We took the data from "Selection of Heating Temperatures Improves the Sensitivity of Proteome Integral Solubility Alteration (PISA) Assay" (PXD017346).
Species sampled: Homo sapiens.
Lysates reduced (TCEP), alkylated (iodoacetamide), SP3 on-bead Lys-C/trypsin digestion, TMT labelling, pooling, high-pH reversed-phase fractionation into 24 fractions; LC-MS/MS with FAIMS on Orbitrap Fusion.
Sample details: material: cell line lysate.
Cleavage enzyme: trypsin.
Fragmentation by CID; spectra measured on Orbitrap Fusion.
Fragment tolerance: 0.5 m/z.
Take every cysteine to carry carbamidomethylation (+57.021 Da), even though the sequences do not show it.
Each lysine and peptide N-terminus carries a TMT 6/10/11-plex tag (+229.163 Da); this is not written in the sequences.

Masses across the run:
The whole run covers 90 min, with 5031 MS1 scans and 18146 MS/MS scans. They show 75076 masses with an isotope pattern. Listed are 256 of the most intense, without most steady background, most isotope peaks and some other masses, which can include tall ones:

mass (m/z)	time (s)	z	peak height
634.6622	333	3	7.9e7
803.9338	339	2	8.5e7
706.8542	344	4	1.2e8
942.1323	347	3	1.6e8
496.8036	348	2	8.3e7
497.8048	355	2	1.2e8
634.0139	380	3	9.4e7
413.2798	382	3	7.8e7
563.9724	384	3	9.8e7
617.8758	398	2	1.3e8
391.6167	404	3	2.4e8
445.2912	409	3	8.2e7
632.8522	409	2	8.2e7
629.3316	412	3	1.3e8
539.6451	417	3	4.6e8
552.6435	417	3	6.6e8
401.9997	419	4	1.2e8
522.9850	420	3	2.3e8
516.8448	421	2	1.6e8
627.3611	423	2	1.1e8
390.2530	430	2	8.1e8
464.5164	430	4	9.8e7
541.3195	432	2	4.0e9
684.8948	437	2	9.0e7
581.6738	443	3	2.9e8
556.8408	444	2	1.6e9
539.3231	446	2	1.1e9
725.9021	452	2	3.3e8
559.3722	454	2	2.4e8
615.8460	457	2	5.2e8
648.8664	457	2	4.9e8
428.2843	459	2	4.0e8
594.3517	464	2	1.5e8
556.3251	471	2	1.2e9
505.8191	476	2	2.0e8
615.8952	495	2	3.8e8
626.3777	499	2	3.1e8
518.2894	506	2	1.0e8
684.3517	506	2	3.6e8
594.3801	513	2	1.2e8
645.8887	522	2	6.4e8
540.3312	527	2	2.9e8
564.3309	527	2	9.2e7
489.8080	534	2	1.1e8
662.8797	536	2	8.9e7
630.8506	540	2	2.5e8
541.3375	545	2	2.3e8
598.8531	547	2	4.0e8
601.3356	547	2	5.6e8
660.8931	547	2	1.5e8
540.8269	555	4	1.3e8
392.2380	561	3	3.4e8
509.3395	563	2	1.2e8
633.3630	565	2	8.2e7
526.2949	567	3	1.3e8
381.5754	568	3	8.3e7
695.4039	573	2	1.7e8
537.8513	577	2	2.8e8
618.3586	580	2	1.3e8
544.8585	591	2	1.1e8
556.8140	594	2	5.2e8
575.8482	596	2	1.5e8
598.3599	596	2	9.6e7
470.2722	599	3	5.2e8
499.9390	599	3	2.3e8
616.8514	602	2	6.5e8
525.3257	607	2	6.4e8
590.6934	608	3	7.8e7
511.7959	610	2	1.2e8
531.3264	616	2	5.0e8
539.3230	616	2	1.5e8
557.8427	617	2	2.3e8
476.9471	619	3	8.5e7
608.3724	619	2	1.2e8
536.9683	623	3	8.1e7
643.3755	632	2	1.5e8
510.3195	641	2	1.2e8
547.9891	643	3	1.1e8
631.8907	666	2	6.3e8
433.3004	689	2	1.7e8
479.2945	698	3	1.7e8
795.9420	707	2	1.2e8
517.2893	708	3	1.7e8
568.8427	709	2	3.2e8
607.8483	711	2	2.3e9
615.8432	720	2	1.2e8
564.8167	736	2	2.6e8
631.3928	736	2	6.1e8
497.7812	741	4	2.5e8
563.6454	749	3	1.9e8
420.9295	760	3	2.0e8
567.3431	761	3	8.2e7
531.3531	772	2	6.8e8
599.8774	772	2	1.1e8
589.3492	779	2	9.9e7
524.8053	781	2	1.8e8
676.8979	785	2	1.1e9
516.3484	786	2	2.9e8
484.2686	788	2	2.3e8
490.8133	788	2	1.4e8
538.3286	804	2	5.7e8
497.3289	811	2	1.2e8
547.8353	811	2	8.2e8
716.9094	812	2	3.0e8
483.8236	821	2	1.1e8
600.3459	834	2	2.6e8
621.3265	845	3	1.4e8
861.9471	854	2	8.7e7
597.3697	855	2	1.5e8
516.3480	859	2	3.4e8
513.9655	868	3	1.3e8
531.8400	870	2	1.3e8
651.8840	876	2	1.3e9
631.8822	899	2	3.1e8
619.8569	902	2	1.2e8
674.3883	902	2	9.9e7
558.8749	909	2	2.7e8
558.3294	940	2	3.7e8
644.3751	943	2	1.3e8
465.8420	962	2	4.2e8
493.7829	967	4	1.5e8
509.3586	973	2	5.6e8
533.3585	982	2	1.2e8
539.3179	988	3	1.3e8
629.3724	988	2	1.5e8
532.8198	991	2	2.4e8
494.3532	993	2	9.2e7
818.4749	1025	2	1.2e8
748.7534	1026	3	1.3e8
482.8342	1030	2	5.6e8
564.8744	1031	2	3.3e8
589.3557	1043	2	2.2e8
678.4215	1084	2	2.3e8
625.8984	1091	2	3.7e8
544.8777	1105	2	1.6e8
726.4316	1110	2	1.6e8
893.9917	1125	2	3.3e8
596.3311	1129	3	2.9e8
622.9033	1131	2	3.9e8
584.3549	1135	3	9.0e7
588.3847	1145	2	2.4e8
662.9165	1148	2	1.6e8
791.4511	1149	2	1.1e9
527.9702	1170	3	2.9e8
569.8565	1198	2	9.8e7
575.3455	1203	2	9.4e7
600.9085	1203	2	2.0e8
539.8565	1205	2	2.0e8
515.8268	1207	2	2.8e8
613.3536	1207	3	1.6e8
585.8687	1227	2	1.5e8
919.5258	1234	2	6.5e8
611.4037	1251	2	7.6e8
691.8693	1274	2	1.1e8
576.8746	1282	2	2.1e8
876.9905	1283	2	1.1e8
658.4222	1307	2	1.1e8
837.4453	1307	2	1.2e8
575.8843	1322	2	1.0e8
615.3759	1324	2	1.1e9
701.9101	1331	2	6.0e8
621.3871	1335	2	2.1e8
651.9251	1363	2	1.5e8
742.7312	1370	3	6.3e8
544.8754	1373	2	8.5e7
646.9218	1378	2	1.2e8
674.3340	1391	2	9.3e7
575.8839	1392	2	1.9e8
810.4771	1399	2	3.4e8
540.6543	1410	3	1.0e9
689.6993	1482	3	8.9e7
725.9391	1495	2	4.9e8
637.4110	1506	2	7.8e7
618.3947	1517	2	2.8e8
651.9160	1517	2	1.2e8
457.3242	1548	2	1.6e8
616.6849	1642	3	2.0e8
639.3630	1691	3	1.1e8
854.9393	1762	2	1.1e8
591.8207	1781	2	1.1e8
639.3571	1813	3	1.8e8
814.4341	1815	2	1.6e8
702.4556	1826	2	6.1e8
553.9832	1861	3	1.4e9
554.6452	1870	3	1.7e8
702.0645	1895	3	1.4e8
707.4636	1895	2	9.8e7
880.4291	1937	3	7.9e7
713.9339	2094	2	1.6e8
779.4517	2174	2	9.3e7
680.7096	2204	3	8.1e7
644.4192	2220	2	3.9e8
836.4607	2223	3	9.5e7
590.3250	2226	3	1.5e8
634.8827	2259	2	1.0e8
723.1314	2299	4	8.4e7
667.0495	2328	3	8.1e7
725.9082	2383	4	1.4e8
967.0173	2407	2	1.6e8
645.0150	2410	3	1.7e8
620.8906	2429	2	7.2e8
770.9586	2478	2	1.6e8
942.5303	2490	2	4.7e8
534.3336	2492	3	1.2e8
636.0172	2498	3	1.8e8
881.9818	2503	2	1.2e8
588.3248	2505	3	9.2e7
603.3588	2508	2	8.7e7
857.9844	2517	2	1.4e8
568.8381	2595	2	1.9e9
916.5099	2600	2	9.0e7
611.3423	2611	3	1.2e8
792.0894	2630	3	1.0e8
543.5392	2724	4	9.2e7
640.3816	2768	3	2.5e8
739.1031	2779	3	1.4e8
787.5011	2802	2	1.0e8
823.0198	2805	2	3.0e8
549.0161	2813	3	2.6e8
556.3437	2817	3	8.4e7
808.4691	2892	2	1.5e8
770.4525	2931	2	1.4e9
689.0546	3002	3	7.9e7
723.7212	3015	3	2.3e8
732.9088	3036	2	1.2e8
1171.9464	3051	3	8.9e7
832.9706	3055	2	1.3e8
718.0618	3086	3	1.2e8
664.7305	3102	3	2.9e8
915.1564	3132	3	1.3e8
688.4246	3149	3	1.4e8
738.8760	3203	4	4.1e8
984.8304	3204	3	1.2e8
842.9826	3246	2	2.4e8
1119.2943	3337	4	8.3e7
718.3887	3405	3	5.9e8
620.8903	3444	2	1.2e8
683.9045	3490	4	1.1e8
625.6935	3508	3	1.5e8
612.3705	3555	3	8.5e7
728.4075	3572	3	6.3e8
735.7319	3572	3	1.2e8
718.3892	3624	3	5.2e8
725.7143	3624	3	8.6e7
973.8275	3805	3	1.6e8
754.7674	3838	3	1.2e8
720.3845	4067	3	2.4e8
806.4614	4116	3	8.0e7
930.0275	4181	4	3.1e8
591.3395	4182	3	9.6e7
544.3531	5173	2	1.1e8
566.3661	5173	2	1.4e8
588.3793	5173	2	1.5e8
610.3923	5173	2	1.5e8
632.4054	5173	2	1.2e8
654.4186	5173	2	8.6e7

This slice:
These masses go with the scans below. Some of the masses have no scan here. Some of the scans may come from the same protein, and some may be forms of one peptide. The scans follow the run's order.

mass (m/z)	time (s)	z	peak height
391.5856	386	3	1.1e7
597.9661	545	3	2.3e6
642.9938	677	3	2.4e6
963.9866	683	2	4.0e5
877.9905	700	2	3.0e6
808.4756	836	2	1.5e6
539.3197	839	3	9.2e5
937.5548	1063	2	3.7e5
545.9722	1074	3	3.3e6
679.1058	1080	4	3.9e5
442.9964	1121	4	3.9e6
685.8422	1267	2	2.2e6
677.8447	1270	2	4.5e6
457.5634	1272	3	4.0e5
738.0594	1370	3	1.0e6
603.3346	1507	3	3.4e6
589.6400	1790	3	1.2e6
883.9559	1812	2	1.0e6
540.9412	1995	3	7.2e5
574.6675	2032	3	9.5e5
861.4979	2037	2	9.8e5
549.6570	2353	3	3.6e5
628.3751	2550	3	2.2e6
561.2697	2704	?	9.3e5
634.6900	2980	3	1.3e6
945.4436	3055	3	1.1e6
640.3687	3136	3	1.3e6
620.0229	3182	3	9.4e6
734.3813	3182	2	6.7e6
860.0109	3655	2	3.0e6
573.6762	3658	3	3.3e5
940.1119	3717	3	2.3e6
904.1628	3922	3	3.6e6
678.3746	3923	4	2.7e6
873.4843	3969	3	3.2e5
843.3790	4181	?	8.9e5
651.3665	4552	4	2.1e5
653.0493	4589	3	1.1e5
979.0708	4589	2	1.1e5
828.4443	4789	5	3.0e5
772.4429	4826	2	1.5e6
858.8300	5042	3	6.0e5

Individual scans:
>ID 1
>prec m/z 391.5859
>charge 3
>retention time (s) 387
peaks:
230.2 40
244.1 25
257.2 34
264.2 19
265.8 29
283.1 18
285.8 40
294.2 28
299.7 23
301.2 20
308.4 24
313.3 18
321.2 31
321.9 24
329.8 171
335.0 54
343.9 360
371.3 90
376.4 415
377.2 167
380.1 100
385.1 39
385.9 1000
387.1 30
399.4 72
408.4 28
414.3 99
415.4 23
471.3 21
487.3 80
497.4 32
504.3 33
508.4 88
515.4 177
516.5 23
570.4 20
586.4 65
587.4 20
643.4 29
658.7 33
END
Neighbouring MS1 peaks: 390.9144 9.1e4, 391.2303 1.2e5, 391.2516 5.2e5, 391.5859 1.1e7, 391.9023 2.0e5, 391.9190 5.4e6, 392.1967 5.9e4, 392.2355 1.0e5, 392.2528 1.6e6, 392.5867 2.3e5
Fragment annotation:
343.9	y4++
376.4	y1+
385.9	parent-H2O+++
487.3	b3+
586.4	b4+
Plausible peptides:
1. SVAVNPK (doubtful)

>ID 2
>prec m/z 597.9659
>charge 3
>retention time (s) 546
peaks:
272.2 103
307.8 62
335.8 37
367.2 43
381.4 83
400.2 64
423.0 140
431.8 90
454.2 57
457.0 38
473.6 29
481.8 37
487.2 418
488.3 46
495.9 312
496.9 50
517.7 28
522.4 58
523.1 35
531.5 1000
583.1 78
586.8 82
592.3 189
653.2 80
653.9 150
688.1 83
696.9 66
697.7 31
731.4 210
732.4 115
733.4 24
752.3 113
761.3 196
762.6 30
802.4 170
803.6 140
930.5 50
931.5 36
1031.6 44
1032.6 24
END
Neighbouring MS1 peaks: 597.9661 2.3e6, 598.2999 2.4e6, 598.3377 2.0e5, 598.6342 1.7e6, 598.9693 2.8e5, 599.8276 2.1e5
Fragment annotation:
272.2	y2+
307.8	b3++
381.4	b4++
400.2	y3+
431.8	b5++
454.2	b2+
487.2	y4+
488.3	y4+ isotope
495.9	b6++
522.4	b7-H2O++
531.5	b7++
592.3	parent-H2O+++
653.2	b9++
688.1	b10-H2O++ or b10-NH3++
696.9	b10++
731.4	y6+
732.4	y6+ isotope
752.3	b11-H2O++ or b11-NH3++
761.3	b4+
802.4	y7+
930.5	y8+
931.5	y8+ isotope
1031.6	y9+
1032.6	y9+ isotope
Plausible peptides:
1. SHCFTQAMLSQPR (confident)

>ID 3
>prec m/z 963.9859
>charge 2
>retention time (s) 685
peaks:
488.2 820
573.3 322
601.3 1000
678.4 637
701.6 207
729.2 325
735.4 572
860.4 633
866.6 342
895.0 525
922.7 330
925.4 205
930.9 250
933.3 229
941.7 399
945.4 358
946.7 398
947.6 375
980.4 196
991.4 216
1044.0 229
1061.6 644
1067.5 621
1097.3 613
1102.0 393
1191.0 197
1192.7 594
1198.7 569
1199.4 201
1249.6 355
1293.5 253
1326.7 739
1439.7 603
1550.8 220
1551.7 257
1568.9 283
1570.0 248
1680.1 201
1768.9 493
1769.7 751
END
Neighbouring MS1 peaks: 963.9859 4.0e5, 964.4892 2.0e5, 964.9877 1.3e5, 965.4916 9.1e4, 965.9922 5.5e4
Fragment annotation:
488.2	b2+
573.3	a3+
601.3	b3+
678.4	y4+
701.6	a4+
729.2	b4+
735.4	y5+
860.4	b5+
866.6	y6+
980.4	y7+
1061.6	b7+
1067.5	y8+
1192.7	b8+
1198.7	y9+
1249.6	b9+
1326.7	y10+
1439.7	y11+
1550.8	y12-H2O+
1551.7	b12+
1568.9	y12+
1570.0	y12+ isotope
Plausible peptides:
1. EEIQMSNMGSNTK (confident)

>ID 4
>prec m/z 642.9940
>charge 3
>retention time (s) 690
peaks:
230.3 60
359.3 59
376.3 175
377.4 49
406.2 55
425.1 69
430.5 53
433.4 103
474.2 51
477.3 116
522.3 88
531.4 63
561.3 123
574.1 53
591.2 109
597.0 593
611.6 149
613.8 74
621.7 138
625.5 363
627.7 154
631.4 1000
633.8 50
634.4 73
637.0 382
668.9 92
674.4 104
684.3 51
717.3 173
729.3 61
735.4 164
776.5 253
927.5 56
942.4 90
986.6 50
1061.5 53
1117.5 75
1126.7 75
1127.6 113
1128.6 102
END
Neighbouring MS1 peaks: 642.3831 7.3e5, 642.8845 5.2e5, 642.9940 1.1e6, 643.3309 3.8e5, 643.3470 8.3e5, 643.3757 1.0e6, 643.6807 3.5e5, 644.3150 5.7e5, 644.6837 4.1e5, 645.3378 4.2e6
Same neutral mass as scan 3, in a different charge state and at about the same time. Recurring here: that scan's b4+, b7+ and y5+.
Fragment annotation:
376.3	y1+
377.4	y1+ isotope
474.2	b6++
477.3	y2+
522.3	b7-H2O++
531.4	b7++
591.2	y3+
597.0	b8++
625.5	b9++
637.0	parent-H2O+++
668.9	b10++
729.3	b4+
735.4	y5+
776.5	b12++
1061.5	b7+
Plausible peptides:
1. EEIQMSNMGSNTK (confident)

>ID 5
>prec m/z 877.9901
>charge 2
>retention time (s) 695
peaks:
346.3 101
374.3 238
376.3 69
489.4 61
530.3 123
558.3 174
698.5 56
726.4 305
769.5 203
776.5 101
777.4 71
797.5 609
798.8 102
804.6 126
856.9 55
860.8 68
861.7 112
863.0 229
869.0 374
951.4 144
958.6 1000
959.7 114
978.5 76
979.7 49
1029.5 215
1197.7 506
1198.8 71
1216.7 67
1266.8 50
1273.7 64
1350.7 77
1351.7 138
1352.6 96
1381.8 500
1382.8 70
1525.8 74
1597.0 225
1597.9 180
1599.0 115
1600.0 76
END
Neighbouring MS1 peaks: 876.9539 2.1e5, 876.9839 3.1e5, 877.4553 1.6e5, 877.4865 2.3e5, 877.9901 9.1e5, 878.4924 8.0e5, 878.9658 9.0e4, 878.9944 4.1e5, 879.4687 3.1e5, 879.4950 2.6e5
Fragment annotation:
346.3	a2+
374.3	b2+
530.3	a4+
558.3	b4+
698.5	a6+
726.4	b6+
769.5	a7+
797.5	b7+
804.6	y8+
861.7	y9+
869.0	parent-H2O++
958.6	y10+
959.7	y10+ isotope
1029.5	y11+
1197.7	y13+
1216.7	b12+
1266.8	y14-H2O+
1273.7	b13+
1381.8	y15+
1382.8	y15+ isotope
Plausible peptides:
1. GSPSPAAPGPPAGPLPR (confident)

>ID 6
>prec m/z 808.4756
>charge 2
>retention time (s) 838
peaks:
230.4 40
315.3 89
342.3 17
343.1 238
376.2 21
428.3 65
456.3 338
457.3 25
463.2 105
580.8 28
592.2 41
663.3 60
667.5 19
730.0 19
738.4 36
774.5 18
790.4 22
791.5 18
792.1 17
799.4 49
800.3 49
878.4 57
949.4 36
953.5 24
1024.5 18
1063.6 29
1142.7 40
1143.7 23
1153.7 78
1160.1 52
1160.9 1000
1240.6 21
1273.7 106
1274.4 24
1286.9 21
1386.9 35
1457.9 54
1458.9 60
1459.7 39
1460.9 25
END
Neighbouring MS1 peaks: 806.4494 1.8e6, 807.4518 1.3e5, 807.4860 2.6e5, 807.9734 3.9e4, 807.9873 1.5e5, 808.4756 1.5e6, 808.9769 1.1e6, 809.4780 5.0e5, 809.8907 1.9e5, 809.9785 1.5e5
Fragment annotation:
315.3	a1+
343.1	b1+
376.2	y1+
428.3	a2+
456.3	b2+
457.3	b2+ isotope
580.8	y10++
592.2	b4-H2O+
667.5	b5+
799.4	parent-H2O++
949.4	y7+
1063.6	y9+
1142.7	y10-H2O+
1160.9	y10+
1240.6	b11+
1273.7	y11+
Plausible peptides:
1. ILPGGSAEQTGK (fairly confident)
2. ILPGGSAQETGK (doubtful)

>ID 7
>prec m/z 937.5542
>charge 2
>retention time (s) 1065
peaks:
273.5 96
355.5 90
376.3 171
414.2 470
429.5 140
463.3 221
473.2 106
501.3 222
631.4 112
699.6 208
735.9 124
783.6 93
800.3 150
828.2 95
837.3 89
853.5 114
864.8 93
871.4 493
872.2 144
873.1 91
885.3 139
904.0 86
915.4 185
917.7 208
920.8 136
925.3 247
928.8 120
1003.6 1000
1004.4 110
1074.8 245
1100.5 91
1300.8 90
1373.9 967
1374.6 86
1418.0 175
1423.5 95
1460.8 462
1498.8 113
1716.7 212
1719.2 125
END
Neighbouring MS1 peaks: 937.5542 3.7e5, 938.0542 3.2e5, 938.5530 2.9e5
Fragment annotation:
376.3	y1+
414.2	b2+
463.3	y2+
473.2	a3+
501.3	b3+
631.4	y4-H2O+
699.6	b5+
853.5	b7-H2O+
871.4	b7+
928.8	parent-H2O++
1003.6	y8+
1074.8	y9+
1373.9	y12+
1460.8	y13+
1498.8	b14+
Plausible peptides:
1. ALSPTTAPAVSSVSK (confident)

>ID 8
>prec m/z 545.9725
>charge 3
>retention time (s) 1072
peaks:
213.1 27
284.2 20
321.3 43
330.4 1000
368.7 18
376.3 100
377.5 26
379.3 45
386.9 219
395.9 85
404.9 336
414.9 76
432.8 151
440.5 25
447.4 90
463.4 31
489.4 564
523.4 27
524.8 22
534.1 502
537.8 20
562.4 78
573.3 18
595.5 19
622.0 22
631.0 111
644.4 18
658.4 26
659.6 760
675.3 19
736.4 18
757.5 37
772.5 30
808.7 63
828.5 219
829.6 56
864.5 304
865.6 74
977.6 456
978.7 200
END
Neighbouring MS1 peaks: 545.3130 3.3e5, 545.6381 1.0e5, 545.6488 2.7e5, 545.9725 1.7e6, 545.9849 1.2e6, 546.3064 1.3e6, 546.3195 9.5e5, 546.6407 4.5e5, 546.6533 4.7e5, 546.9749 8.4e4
Fragment annotation:
330.4	y4++
376.3	y1+
386.9	y5++
432.8	b5++
447.4	y2+
489.4	b6++
523.4	y7-H2O++
537.8	b7++
562.4	y3+
573.3	b3+
622.0	b9-H2O++
631.0	b9++
736.4	b4+
772.5	y5+
864.5	b5+
865.6	b5+ isotope
977.6	b6+
978.7	b6+ isotope
Plausible peptides:
1. VEDYQLPDAK (confident)

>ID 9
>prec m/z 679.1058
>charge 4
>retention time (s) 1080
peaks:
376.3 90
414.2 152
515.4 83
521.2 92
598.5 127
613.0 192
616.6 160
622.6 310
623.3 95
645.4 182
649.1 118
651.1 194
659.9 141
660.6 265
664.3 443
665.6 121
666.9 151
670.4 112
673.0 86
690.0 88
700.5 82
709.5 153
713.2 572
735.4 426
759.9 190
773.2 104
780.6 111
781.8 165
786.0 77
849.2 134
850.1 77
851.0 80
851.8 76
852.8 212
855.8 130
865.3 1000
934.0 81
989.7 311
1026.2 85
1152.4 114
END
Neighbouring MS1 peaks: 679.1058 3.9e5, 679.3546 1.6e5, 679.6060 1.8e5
Fragment annotation:
376.3	y1+
598.5	y8++
622.6	b16+++
645.4	b10++
649.1	y9++
660.6	b17+++
664.3	y3+
700.5	b12-H2O++
709.5	b12++ or y17+++
713.2	y11++
735.4	y4+
759.9	b13++
773.2	b6+ or y12-NH3++
781.8	y12++
786.0	y19+++
865.3	b15++
934.0	b16++
989.7	b17++ or b8+
1152.4	b9+
Plausible peptides:
1. GAMVNATDYHGATPLHLACQK (confident)

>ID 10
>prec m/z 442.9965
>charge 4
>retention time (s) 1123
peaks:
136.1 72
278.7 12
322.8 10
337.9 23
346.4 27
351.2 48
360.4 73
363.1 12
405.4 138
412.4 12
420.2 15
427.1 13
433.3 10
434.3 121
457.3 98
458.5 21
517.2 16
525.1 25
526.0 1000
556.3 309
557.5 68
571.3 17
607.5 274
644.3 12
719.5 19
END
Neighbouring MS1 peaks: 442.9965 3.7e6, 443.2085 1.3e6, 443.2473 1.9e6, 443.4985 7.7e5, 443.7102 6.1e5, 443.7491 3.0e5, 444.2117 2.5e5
Fragment annotation:
136.1	imm. Y
360.4	b4++
433.3	y2+
457.3	b2+
458.5	b2+ isotope
526.0	y8++
556.3	b3+
557.5	b3+ isotope
607.5	y9++
719.5	b4+
Plausible peptides:
1. INVYYNEAT(-18.01)GGK (doubtful)

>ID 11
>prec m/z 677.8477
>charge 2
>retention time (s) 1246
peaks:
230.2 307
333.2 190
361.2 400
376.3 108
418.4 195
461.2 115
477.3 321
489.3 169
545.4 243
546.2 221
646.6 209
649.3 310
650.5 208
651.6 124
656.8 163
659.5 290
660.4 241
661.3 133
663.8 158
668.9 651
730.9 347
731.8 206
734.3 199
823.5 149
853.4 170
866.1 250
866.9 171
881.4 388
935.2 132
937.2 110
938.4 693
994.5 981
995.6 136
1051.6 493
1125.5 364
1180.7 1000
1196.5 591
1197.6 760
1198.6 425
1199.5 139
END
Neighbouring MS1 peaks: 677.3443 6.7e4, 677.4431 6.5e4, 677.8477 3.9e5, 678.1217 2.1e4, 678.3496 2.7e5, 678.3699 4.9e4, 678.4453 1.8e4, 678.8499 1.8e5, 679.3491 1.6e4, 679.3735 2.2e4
Fragment annotation:
333.2	a1+
361.2	b1+
418.4	b2+
461.2	a3+
489.3	b3+
659.5	b5-H2O+
668.9	parent-H2O++
734.3	b6+
853.4	a7+
881.4	b7+
937.2	y9+
938.4	b8+
994.5	y10+
995.6	y10+ isotope
1051.6	b9+
1180.7	b10+
Plausible peptides:
1. MGAGMGFGLER (confident)

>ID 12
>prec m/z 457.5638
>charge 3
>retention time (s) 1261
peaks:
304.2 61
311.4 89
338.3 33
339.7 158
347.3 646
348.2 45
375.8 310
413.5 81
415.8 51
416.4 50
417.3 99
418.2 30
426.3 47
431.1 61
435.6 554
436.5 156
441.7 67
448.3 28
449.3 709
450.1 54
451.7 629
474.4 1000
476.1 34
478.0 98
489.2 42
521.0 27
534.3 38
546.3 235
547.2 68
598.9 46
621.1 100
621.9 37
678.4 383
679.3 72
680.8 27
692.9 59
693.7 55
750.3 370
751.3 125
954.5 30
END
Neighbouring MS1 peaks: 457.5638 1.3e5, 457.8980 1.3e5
Against scan 11, this peptide measures about 15.99 Da heavier. Shared peaks include that scan's b3+. Moved by the same mass: scan 11's b6+ to 750.3, b8+ to 954.5.
Fragment annotation:
304.2	y2+
311.4	y5++
338.3	b5-H2O++
339.7	y6++
347.3	b5++
375.8	b6++
413.5	y7++
417.3	y3+
441.7	y8++
449.3	b7++
451.7	parent-H2O+++
474.4	y4+
478.0	b8++
489.2	b3+
534.3	b9++
546.3	b4+
547.2	b4+ isotope
598.9	b10++
621.1	y5+
621.9	y5+ isotope
678.4	y6+
679.3	y6+ isotope
750.3	b6+
751.3	b6+ isotope
954.5	b8+
Plausible peptides:
1. MGAGM(+15.99)GFGLER (confident)

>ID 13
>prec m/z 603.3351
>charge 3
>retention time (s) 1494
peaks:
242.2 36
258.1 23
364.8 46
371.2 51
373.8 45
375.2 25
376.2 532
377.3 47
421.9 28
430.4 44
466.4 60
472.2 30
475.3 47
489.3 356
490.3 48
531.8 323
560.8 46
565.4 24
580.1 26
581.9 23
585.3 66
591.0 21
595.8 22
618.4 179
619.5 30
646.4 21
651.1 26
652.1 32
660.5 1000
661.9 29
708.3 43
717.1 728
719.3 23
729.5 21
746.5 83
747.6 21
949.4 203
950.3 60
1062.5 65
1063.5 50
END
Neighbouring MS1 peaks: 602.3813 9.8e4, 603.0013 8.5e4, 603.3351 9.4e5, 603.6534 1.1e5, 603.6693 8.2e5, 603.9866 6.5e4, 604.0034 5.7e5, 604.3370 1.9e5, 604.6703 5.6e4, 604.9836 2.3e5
Fragment annotation:
373.8	y4++
376.2	y1+
377.3	y1+ isotope
430.4	y5++
472.2	b2+
475.3	b6++
489.3	y2+
490.3	y2+ isotope
531.8	b7++
595.8	b8++
618.4	y3+
619.5	y3+ isotope
660.5	b9++
717.1	b10++
719.3	b4+
746.5	y4+
747.6	y4+ isotope
949.4	b6+
950.3	b6+ isotope
1062.5	b7+
1063.5	b7+ isotope
Plausible peptides:
1. ELSCTELQELK (confident)

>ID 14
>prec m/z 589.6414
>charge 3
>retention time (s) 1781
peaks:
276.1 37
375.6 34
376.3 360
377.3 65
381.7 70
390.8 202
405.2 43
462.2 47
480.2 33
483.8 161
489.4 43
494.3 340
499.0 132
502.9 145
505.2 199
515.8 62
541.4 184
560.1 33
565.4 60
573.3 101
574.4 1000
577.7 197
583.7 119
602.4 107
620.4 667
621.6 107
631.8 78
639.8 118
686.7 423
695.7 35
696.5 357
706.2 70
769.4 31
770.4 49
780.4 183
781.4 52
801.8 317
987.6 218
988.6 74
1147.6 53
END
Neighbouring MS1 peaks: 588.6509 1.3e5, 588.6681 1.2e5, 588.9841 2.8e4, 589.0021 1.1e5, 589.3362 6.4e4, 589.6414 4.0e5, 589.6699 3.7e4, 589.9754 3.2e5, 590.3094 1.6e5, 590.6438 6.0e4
Fragment annotation:
376.3	y1+
377.3	y1+ isotope
390.8	y4++
483.8	y5++
494.3	b6++
505.2	y2+
541.4	y6++
565.4	b7-H2O++
573.3	b3+
574.4	b7++
583.7	parent-H2O+++
602.4	y3-H2O+
620.4	y3+
631.8	b8++
696.5	b9++
780.4	y4+
781.4	y4+ isotope
987.6	b6+
988.6	b6+ isotope
1147.6	b7+
Plausible peptides:
1. ETLIDWCDEK (confident)

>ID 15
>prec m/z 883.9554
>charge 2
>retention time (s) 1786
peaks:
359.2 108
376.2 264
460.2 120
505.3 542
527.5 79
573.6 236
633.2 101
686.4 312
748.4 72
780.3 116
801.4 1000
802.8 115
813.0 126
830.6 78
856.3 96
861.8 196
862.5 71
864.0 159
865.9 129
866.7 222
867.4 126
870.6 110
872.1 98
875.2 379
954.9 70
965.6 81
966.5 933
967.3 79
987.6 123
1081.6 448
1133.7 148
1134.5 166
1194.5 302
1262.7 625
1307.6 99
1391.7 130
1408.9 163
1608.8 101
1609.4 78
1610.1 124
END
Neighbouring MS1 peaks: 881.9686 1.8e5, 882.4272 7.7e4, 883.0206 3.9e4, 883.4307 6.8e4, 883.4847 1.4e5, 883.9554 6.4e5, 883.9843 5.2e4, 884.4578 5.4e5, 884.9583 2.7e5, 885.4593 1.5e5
Same neutral mass as scan 14, at another charge and at about the same time. Shared peaks include scan 14's b3+, b6+, y1+, y2+ and y4+.
Fragment annotation:
359.2	b1+
376.2	y1+
460.2	b2+
505.3	y2+
573.6	b3+
686.4	b4+
780.3	y4+
801.4	b5+
875.2	parent-H2O++
966.5	y5+
967.3	y5+ isotope
987.6	b6+
1081.6	y6+
1194.5	y7+
1262.7	b8+
1307.6	y8+
1391.7	b9+
1408.9	y9+
Plausible peptides:
1. ETLIDWCDEK (confident)

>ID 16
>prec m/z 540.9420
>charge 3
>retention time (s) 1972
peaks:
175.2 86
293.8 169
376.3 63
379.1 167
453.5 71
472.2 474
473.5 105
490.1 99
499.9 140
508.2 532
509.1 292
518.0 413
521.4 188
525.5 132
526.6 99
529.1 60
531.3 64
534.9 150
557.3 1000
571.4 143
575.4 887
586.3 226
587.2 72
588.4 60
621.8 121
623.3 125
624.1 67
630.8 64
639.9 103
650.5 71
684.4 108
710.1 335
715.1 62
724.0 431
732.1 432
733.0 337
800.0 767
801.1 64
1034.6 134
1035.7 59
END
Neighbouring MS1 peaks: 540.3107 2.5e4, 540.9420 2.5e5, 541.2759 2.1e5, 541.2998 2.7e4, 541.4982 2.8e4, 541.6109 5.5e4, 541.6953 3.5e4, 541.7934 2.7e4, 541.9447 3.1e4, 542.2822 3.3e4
Fragment annotation: no ion series assigned
Plausible peptides: no confident match

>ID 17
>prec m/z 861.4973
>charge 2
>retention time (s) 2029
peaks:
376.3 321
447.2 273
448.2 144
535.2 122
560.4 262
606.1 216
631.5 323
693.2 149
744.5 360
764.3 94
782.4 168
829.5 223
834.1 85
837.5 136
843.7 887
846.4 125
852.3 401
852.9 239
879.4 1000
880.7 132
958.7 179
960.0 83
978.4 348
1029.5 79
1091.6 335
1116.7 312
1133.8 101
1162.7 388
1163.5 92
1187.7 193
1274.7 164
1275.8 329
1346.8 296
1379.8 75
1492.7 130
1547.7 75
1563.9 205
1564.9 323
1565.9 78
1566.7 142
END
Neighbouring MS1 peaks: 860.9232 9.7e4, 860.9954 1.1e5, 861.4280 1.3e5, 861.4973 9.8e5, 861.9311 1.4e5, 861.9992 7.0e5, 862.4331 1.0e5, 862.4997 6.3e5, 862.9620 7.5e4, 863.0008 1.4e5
Fragment annotation:
376.3	y1+
447.2	y2+
448.2	b2+
535.2	b3+
560.4	y3+
606.1	b4+
631.5	y4+
693.2	b5+
744.5	y5+
764.3	b6+
843.7	y6+
852.3	parent-H2O++
879.4	b7+
958.7	y7+
978.4	b8+
1029.5	y8+
1091.6	b9+
1116.7	y9+
1162.7	b10+
1163.5	b10+ isotope
1187.7	y10+
1274.7	y11+
1275.8	b11+
1346.8	b12+
Plausible peptides:
1. SMSASADVLALAK (confident)

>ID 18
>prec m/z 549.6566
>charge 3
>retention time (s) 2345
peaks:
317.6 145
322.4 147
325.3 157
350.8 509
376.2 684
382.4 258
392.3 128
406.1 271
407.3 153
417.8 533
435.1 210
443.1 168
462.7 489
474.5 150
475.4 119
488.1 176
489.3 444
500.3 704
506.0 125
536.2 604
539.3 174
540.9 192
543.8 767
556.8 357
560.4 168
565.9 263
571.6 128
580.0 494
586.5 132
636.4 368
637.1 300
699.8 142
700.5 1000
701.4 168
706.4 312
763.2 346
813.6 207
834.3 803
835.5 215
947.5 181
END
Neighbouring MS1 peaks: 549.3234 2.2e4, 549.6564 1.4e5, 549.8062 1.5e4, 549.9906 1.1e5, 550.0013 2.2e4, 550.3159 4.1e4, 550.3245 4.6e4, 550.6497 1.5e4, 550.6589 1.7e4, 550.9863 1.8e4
Fragment annotation:
322.4	y4++
350.8	y5++
376.2	y1+
417.8	b6++
443.1	y7++
474.5	b7++
489.3	y2+
543.8	parent-H2O+++
560.4	y3+
580.0	b10++
636.4	b11++
700.5	y5+
701.4	y5+ isotope
763.2	b5+
813.6	y6+
834.3	b6+
835.5	b6+ isotope
947.5	b7+
Plausible peptides:
1. DAAFEALGT(-18.01)ALK (fairly confident)

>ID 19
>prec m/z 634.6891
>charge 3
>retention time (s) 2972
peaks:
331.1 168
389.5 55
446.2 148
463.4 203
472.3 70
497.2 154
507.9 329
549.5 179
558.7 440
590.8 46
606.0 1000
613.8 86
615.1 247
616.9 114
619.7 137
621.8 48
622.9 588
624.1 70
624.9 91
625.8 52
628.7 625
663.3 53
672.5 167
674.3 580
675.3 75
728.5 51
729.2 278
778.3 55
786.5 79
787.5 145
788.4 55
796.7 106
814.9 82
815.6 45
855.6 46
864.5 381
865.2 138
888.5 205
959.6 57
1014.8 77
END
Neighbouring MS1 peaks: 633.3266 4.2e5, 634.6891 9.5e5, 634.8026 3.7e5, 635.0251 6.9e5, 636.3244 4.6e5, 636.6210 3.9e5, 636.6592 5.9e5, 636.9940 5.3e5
Fragment annotation:
331.1	y3+
446.2	y4+
497.2	b3+
507.9	b8++
549.5	b9-H2O++
558.7	b9++
606.0	b10-H2O++
615.1	b10++
628.7	parent-H2O+++
663.3	b11-H2O++
672.5	b11++
674.3	y6+
675.3	y6+ isotope
729.2	b12++
786.5	b13++
787.5	y7+
814.9	b14++
855.6	b15-H2O++
864.5	b15++
888.5	y8+
959.6	y9+
Plausible peptides:
1. PGLPTTFATLDIDGVR (confident)

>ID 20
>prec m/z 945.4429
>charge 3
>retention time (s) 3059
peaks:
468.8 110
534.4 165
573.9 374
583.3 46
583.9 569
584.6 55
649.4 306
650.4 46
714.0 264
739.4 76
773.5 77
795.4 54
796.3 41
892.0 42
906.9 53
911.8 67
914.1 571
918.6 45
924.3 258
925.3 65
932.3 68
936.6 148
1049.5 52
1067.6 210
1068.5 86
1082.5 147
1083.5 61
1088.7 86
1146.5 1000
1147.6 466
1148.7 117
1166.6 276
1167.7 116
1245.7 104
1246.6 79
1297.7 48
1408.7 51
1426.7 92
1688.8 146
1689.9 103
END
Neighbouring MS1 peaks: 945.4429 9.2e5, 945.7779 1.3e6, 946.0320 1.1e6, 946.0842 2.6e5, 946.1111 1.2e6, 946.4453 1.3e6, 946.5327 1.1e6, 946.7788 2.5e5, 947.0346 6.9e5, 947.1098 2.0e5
Fragment annotation:
534.4	b7++
573.9	y10++
583.9	b8++
649.4	b9++
714.0	b10++
773.5	b5+
795.4	b11++
936.6	b6+
1067.6	b7+
1068.5	b7+ isotope
1088.7	b17++
1146.5	y10+
1147.6	y10+ isotope
1166.6	b8+
1167.7	b8+ isotope
1245.7	y11+
1246.6	y11+ isotope
1297.7	b9+
1408.7	y12+
1426.7	b10+
1688.8	b12+
1689.9	b12+ isotope
Plausible peptides:
1. DNSNLYMVMEYVPGGEM(+15.99)FSHLR (fairly confident)

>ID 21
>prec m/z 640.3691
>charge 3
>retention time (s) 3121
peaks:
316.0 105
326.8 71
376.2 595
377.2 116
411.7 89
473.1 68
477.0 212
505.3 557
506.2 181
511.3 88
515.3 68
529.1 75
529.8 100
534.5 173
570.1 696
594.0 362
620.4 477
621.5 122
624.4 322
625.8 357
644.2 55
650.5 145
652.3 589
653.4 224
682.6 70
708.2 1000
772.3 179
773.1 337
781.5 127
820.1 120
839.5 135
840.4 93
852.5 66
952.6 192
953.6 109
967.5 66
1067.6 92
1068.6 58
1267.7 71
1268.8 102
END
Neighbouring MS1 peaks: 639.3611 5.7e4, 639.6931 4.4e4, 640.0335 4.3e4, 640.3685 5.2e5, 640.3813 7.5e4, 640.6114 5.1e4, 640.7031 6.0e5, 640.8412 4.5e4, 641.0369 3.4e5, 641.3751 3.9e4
Fragment annotation:
326.8	y3++
376.2	y1+
377.2	y1+ isotope
477.0	b7++
505.3	y2+
506.2	y2+ isotope
511.3	b3+
534.5	b8++
570.1	b9++
624.4	b4+
652.3	y3+
653.4	y3+ isotope
708.2	b11++
772.3	b12++
781.5	y4+
839.5	b6+
840.4	b6+ isotope
852.5	y5+
952.6	b7+
953.6	b7+ isotope
967.5	y6+
1067.6	b8+
1068.6	b8+ isotope
1267.7	b10+
Plausible peptides:
1. PALLSQIDAEFEK (confident)

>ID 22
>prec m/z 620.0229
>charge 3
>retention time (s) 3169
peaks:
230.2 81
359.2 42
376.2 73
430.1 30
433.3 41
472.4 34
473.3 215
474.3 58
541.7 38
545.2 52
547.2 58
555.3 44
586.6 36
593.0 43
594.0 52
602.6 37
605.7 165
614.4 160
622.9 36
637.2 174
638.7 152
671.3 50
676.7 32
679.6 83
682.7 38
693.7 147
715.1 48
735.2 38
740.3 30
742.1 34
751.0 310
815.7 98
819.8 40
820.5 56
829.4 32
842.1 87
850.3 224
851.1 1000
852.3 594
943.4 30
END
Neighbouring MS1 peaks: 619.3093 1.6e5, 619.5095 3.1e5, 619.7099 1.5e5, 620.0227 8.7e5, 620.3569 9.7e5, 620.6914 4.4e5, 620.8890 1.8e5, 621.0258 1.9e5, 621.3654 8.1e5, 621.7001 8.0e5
Fragment annotation: no ion series assigned
Plausible peptides: unidentified

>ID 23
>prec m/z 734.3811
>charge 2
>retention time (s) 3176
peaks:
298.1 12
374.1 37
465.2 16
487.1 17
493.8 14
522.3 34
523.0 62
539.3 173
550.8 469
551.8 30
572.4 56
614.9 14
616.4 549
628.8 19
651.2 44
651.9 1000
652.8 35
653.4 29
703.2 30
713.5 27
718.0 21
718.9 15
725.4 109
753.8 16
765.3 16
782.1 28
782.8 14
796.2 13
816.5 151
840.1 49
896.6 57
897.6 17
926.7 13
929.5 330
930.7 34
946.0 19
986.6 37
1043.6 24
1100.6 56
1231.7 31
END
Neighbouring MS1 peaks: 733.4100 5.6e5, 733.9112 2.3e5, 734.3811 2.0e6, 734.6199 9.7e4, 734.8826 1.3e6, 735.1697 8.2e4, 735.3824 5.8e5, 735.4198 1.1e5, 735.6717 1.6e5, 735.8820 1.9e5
Fragment annotation:
539.3	y6+
572.4	b3+
725.4	parent-H2O++
816.5	b5+
896.6	y9+
897.6	y9+ isotope
929.5	b6+
930.7	b6+ isotope
986.6	b7+
1043.6	b8+
1100.6	b9+
1231.7	b10+
Plausible peptides:
1. VNEMIIGGGMAF (confident)

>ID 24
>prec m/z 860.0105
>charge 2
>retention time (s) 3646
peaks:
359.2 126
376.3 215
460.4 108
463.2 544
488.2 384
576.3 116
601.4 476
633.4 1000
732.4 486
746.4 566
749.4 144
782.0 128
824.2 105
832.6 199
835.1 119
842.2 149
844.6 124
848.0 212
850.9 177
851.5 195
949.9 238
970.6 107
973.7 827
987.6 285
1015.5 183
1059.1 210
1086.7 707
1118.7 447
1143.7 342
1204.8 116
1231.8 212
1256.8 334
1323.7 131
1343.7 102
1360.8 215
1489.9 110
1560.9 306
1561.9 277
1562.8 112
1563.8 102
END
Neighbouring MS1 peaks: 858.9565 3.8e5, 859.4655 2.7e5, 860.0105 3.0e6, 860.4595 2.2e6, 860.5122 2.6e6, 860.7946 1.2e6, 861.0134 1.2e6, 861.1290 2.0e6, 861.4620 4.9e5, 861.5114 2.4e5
Fragment annotation:
359.2	b1+
376.3	y1+
460.4	a2+
463.2	y2+
488.2	b2+
576.3	y3+
601.4	b3+
633.4	y4+
732.4	b4+
746.4	y5+
850.9	parent-H2O++
970.6	y7-NH3+
973.7	b6+
987.6	y7+
1086.7	b7+
1118.7	y8+
1143.7	b8+
1231.8	y9+
1256.8	b9+
1343.7	b10+
1360.8	y10+
Plausible peptides:
1. EELMQLLGLSK (confident)

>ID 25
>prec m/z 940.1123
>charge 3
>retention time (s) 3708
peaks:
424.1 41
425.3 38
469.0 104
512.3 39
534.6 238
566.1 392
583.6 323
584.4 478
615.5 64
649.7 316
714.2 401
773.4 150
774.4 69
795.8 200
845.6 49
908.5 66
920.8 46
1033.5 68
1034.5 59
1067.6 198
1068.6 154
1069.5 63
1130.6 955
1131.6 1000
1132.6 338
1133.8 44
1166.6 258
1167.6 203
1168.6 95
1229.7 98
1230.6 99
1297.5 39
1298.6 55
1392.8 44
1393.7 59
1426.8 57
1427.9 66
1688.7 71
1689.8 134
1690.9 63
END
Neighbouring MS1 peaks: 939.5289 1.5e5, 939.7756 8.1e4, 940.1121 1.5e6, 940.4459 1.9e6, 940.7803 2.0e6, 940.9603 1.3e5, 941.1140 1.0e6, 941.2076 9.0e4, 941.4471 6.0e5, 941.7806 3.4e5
Relative to scan 20, this peptide measures about 15.99 Da lighter. Shared peaks include that scan's b5+, b7+, b7++, b8+, b9+, b10+, b11++ and b12+. Moved by the same mass, divided by the ion's charge: scan 20's y10+ to 1130.6, y10++ to 566.1, y11+ to 1229.7, y12+ to 1392.8.
Fragment annotation:
469.0	b6++
512.3	y4+
534.6	b7++
566.1	y10++
615.5	y11++
773.4	b5+
774.4	b5+ isotope
795.8	b11++
908.5	a6+
1033.5	y9+
1067.6	b7+
1068.6	b7+ isotope
1130.6	y10+
1166.6	b8+
1167.6	b8+ isotope
1229.7	y11+
1297.5	b9+
1392.8	y12+
1426.8	b10+
1688.7	b12+
Plausible peptides:
1. DNSNLYMVMEYVPGGEMFSHLR (fairly confident)

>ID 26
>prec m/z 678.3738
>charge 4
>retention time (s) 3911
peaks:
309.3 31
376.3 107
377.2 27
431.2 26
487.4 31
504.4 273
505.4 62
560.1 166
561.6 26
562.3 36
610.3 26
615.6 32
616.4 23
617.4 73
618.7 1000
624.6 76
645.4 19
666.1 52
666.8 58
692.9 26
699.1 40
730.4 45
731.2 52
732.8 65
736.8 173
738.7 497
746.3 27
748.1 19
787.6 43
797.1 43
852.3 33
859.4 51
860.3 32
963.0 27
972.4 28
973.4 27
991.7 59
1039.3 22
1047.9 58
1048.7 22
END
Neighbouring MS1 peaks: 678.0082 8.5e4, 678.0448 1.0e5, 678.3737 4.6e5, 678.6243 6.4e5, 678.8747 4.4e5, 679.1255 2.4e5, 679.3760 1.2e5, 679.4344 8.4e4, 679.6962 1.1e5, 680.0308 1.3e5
Fragment annotation:
309.3	y3++
376.3	y1+
377.2	y1+ isotope
487.4	y2-NH3+
504.4	y2+
505.4	y2+ isotope
560.1	y8++
617.4	y3+
618.7	b9++
645.4	b4+
738.7	y11++
787.6	y5+
797.1	b12++
Plausible peptides:
1. SLSQSFENLLDEPAYGLIQK (confident)

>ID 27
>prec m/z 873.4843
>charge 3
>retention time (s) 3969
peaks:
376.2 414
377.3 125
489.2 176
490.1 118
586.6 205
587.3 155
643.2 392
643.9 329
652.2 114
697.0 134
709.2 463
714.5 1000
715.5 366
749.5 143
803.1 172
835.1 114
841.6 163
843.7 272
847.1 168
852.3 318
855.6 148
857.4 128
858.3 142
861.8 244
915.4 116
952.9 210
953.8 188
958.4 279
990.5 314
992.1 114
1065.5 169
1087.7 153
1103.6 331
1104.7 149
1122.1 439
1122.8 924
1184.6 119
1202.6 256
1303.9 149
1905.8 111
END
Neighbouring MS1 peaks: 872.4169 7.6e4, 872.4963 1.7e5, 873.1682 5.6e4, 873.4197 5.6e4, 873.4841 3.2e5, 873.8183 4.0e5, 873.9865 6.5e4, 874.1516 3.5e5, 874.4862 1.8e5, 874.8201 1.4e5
Fragment annotation:
376.2	y1+
489.2	y2+
643.2	b11-H2O++
652.2	b11++
709.2	b12++
714.5	y4+
715.5	y4+ isotope
749.5	b5+ or y11-H2O++
843.7	y5+
952.9	b16++
958.4	y6+
990.5	b8+
1065.5	b18++ or y18++
1087.7	y7+
1103.6	b9+
1104.7	b9+ isotope
1122.1	b19++ or y19++
1184.6	y8-H2O+
1202.6	y8+
1303.9	b11+
Plausible peptides:
1. M(+15.99)ITSAAGIISLLDEDEPQLK (confident)

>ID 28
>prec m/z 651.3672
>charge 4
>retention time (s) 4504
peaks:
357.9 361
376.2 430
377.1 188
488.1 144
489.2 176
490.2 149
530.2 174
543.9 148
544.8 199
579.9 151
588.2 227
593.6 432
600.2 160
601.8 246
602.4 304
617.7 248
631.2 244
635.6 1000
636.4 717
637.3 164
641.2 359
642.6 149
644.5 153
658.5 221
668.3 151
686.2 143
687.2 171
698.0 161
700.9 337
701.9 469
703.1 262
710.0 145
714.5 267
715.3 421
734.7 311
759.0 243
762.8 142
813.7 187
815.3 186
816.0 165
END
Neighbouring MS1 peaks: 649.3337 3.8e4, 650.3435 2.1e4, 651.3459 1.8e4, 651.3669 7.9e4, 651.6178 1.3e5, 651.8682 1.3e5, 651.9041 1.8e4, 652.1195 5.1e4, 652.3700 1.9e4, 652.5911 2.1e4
Against scan 27, this peptide measures about 15.99 Da lighter. Recurring here: scan 27's y1+, y2+ and y4+. Moved by the same mass, divided by the ion's charge: that scan's b11++ to 644.5, b12++ to 700.9.
Fragment annotation:
357.9	y4++
376.2	y1+
489.2	y2+
635.6	b11-H2O++
644.5	b11++
658.5	y9++
700.9	b12++
714.5	y4+
715.3	y10++ or b5-H2O+
815.3	y12++
Plausible peptides:
1. MITSAAGIISLLDEDEPQLK (fairly confident)

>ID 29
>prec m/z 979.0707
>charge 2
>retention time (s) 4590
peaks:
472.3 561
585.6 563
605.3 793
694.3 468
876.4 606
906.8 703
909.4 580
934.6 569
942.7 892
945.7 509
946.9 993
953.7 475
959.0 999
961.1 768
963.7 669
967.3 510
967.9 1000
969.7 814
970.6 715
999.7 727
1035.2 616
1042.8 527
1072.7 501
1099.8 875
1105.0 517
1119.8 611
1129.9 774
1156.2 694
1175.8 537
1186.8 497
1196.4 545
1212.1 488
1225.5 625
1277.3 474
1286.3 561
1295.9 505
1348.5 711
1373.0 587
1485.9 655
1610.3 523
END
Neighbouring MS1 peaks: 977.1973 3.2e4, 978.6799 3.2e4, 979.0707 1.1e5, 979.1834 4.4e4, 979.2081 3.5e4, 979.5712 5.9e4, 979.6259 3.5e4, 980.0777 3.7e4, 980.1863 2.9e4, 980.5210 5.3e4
Fragment annotation:
472.3	b2+
585.6	b3+
605.3	y5+
1072.7	y9+
1186.8	y10+
1373.0	y11+
1485.9	y12+
Plausible peptides:
1. ELLWNLQLLSEITR (fairly confident)

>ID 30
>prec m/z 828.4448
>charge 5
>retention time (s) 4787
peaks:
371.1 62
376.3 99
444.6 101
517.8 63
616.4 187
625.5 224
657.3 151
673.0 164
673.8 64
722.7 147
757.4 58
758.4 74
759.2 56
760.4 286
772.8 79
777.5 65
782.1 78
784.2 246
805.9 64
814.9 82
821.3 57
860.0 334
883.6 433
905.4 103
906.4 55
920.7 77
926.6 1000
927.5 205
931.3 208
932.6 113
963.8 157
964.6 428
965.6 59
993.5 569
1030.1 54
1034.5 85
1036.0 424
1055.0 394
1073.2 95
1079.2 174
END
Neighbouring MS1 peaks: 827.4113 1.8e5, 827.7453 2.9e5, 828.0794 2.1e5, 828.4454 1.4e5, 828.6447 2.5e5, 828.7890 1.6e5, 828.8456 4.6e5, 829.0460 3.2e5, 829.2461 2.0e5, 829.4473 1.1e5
Fragment annotation:
376.3	y1+
625.5	b10++
657.3	b5+
722.7	y16+++
758.4	b6+
760.4	y17+++
814.9	y11++
883.6	y21+++
905.4	b7+
906.4	b7+ isotope
926.6	y22+++
931.3	b16++
963.8	y23+++
1034.5	b8+
1036.0	y25+++
Plausible peptides:
1. GIGTVTFEQSIEAVQAISMFNGQLLFDRPM(+15.99)HVK (leaning)
2. GIGTVTFEQSIEAVQAISM(+15.99)FNGQLLFDRPMHVK (doubtful)

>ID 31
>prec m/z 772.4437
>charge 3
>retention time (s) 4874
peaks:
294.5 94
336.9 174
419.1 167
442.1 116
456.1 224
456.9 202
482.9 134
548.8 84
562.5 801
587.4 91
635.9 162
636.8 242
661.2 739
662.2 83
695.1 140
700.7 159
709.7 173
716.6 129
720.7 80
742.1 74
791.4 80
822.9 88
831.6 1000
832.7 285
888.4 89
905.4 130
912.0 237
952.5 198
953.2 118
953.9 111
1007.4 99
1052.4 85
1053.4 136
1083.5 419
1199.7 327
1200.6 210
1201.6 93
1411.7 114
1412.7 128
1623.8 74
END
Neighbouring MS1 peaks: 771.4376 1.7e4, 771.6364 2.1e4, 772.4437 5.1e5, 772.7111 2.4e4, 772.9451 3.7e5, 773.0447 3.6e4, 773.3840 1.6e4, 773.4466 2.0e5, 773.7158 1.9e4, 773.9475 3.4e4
Fragment annotation:
294.5	b4++
442.1	y9+++
562.5	y7++
587.4	b4+
635.9	b13+++
716.6	b5+
791.4	y11-H2O++
905.4	y5+
953.2	b13++
1052.4	y6+
Plausible peptides:
1. RGSGEYLSLAFKHHVR (doubtful)

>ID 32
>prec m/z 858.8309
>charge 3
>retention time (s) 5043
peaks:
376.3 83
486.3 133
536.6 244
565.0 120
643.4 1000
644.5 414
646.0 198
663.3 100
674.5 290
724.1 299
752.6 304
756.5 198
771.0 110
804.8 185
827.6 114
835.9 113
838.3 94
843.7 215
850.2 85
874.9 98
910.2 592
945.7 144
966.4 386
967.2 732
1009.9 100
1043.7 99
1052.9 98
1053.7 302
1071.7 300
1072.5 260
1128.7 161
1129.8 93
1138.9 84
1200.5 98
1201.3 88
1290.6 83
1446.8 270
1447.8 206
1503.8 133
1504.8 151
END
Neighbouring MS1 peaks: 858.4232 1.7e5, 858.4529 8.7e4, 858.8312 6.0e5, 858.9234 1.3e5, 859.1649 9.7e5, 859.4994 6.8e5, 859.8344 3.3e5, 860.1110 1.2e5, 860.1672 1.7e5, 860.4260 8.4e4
Fragment annotation:
376.3	y1+
536.6	y8++
565.0	y9++
643.4	y4+
644.5	y4+ isotope
646.0	b10++
674.5	b11++
724.1	b12++
752.6	b13++
756.5	y5+
827.6	y6+
850.2	y15-H2O++
874.9	b15++
910.2	b16++
966.4	b17++
1053.7	y8-H2O+
1071.7	y8+
1128.7	y9+
1129.8	y9+ isotope
1290.6	b10+
1446.8	b12+
1447.8	b12+ isotope
1503.8	b13+
1504.8	b13+ isotope
Plausible peptides:
1. PGDVLFDVFAGVGPFAIPVAK (fairly confident)

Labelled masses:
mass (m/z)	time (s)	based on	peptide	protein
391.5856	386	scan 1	SVAVNPK (only a guess)	SMC4, if the peptide is right
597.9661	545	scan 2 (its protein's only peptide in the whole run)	SHCFTQAMLSQPR	PEMT (rests on one peptide)
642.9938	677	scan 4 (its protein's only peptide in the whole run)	EEIQMSNMGSNTK	CTNND1 (rests on one peptide)
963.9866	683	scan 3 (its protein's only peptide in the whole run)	EEIQMSNMGSNTK	CTNND1 (rests on one peptide)
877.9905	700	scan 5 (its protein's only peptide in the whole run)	GSPSPAAPGPPAGPLPR	CARMIL2 (rests on one peptide)
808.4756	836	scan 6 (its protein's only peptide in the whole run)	ILPGGSAEQTGK	PCLO (rests on one peptide)
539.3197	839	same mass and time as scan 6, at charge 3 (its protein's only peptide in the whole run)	ILPGGSAEQTGK	PCLO (rests on one peptide)
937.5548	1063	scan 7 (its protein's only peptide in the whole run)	ALSPTTAPAVSSVSK	GATAD2B (rests on one peptide)
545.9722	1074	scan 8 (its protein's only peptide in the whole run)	VEDYQLPDAK	PARP4 (rests on one peptide)
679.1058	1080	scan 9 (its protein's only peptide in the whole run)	GAMVNATDYHGATPLHLACQK	ANKRD27 (rests on one peptide)
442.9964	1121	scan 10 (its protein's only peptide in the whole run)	INVYYNEAT(-18.01)GGK (only a guess)	TUBB4B, if the peptide is right (rests on one peptide)
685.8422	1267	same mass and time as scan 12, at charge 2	MGAGM(+15.99)GFGLER	HNRNPM
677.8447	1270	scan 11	MGAGMGFGLER	HNRNPM
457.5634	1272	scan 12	MGAGM(+15.99)GFGLER	HNRNPM
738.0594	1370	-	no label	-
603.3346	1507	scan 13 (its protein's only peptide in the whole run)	ELSCTELQELK	TBC1D24 (rests on one peptide)
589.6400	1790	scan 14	ETLIDWCDEK	GPHN
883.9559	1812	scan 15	ETLIDWCDEK	GPHN
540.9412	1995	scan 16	no label	-
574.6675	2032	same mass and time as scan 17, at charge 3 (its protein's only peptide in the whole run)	SMSASADVLALAK	UQCRFS1P1 (or a close relative) (rests on one peptide)
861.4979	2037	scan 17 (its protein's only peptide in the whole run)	SMSASADVLALAK	UQCRFS1P1 (or a close relative) (rests on one peptide)
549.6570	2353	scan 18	DAAFEALGT(-18.01)ALK	CKAP5
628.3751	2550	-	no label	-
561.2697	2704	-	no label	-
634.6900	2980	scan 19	PGLPTTFATLDIDGVR	GPHN
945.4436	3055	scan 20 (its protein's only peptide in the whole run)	DNSNLYMVMEYVPGGEM(+15.99)FSHLR	PRKACA (or a close relative) (rests on one peptide)
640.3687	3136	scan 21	PALLSQIDAEFEK	CKAP5
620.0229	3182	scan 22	no label	-
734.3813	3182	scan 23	VNEMIIGGGMAF	PGK1
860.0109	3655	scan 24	EELMQLLGLSK	TRMT5
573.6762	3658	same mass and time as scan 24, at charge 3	EELMQLLGLSK	TRMT5
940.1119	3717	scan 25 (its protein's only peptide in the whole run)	DNSNLYMVMEYVPGGEMFSHLR	PRKACA (or a close relative) (rests on one peptide)
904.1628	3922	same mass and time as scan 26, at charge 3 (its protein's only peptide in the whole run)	SLSQSFENLLDEPAYGLIQK	TBC1D15 (or a close relative) (rests on one peptide)
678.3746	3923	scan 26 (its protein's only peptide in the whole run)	SLSQSFENLLDEPAYGLIQK	TBC1D15 (or a close relative) (rests on one peptide)
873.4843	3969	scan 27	M(+15.99)ITSAAGIISLLDEDEPQLK	PSMD1
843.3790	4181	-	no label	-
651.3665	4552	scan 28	MITSAAGIISLLDEDEPQLK	PSMD1
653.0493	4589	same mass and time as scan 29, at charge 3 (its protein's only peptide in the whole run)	ELLWNLQLLSEITR	PSME4 (rests on one peptide)
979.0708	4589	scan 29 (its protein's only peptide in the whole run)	ELLWNLQLLSEITR	PSME4 (rests on one peptide)
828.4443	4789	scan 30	GIGTVTFEQSIEAVQAISMFNGQLLFDRPM(+15.99)HVK (site uncertain)	HNRNPM
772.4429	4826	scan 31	RGSGEYLSLAFKHHVR (only a guess)	-
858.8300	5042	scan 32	PGDVLFDVFAGVGPFAIPVAK	TRMT5

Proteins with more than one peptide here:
- Scans 11, 12 and 30: 2 peptides of Heterogeneous nuclear ribonucleoprotein M (HNRNPM, P52272). These scans cover residues 245-277 and 486-496 of its 730 residues.
- Scans 14, 15 and 19: 2 peptides of Gephyrin (GPHN, Q9NQX3). These scans cover residues 68-77 and 603-618 of its 736 residues.
- Scans 18 and 21: 2 peptides of Cytoskeleton-associated protein 5 (CKAP5, Q14008). These scans cover residues 457-468 and 799-811 of its 2032 residues.
- Scans 24 and 32: 2 peptides of tRNA (guanine(37)-N(1))-methyltransferase (TRMT5, Q32P41). These scans cover residues 298-318 and 366-376 of its 509 residues.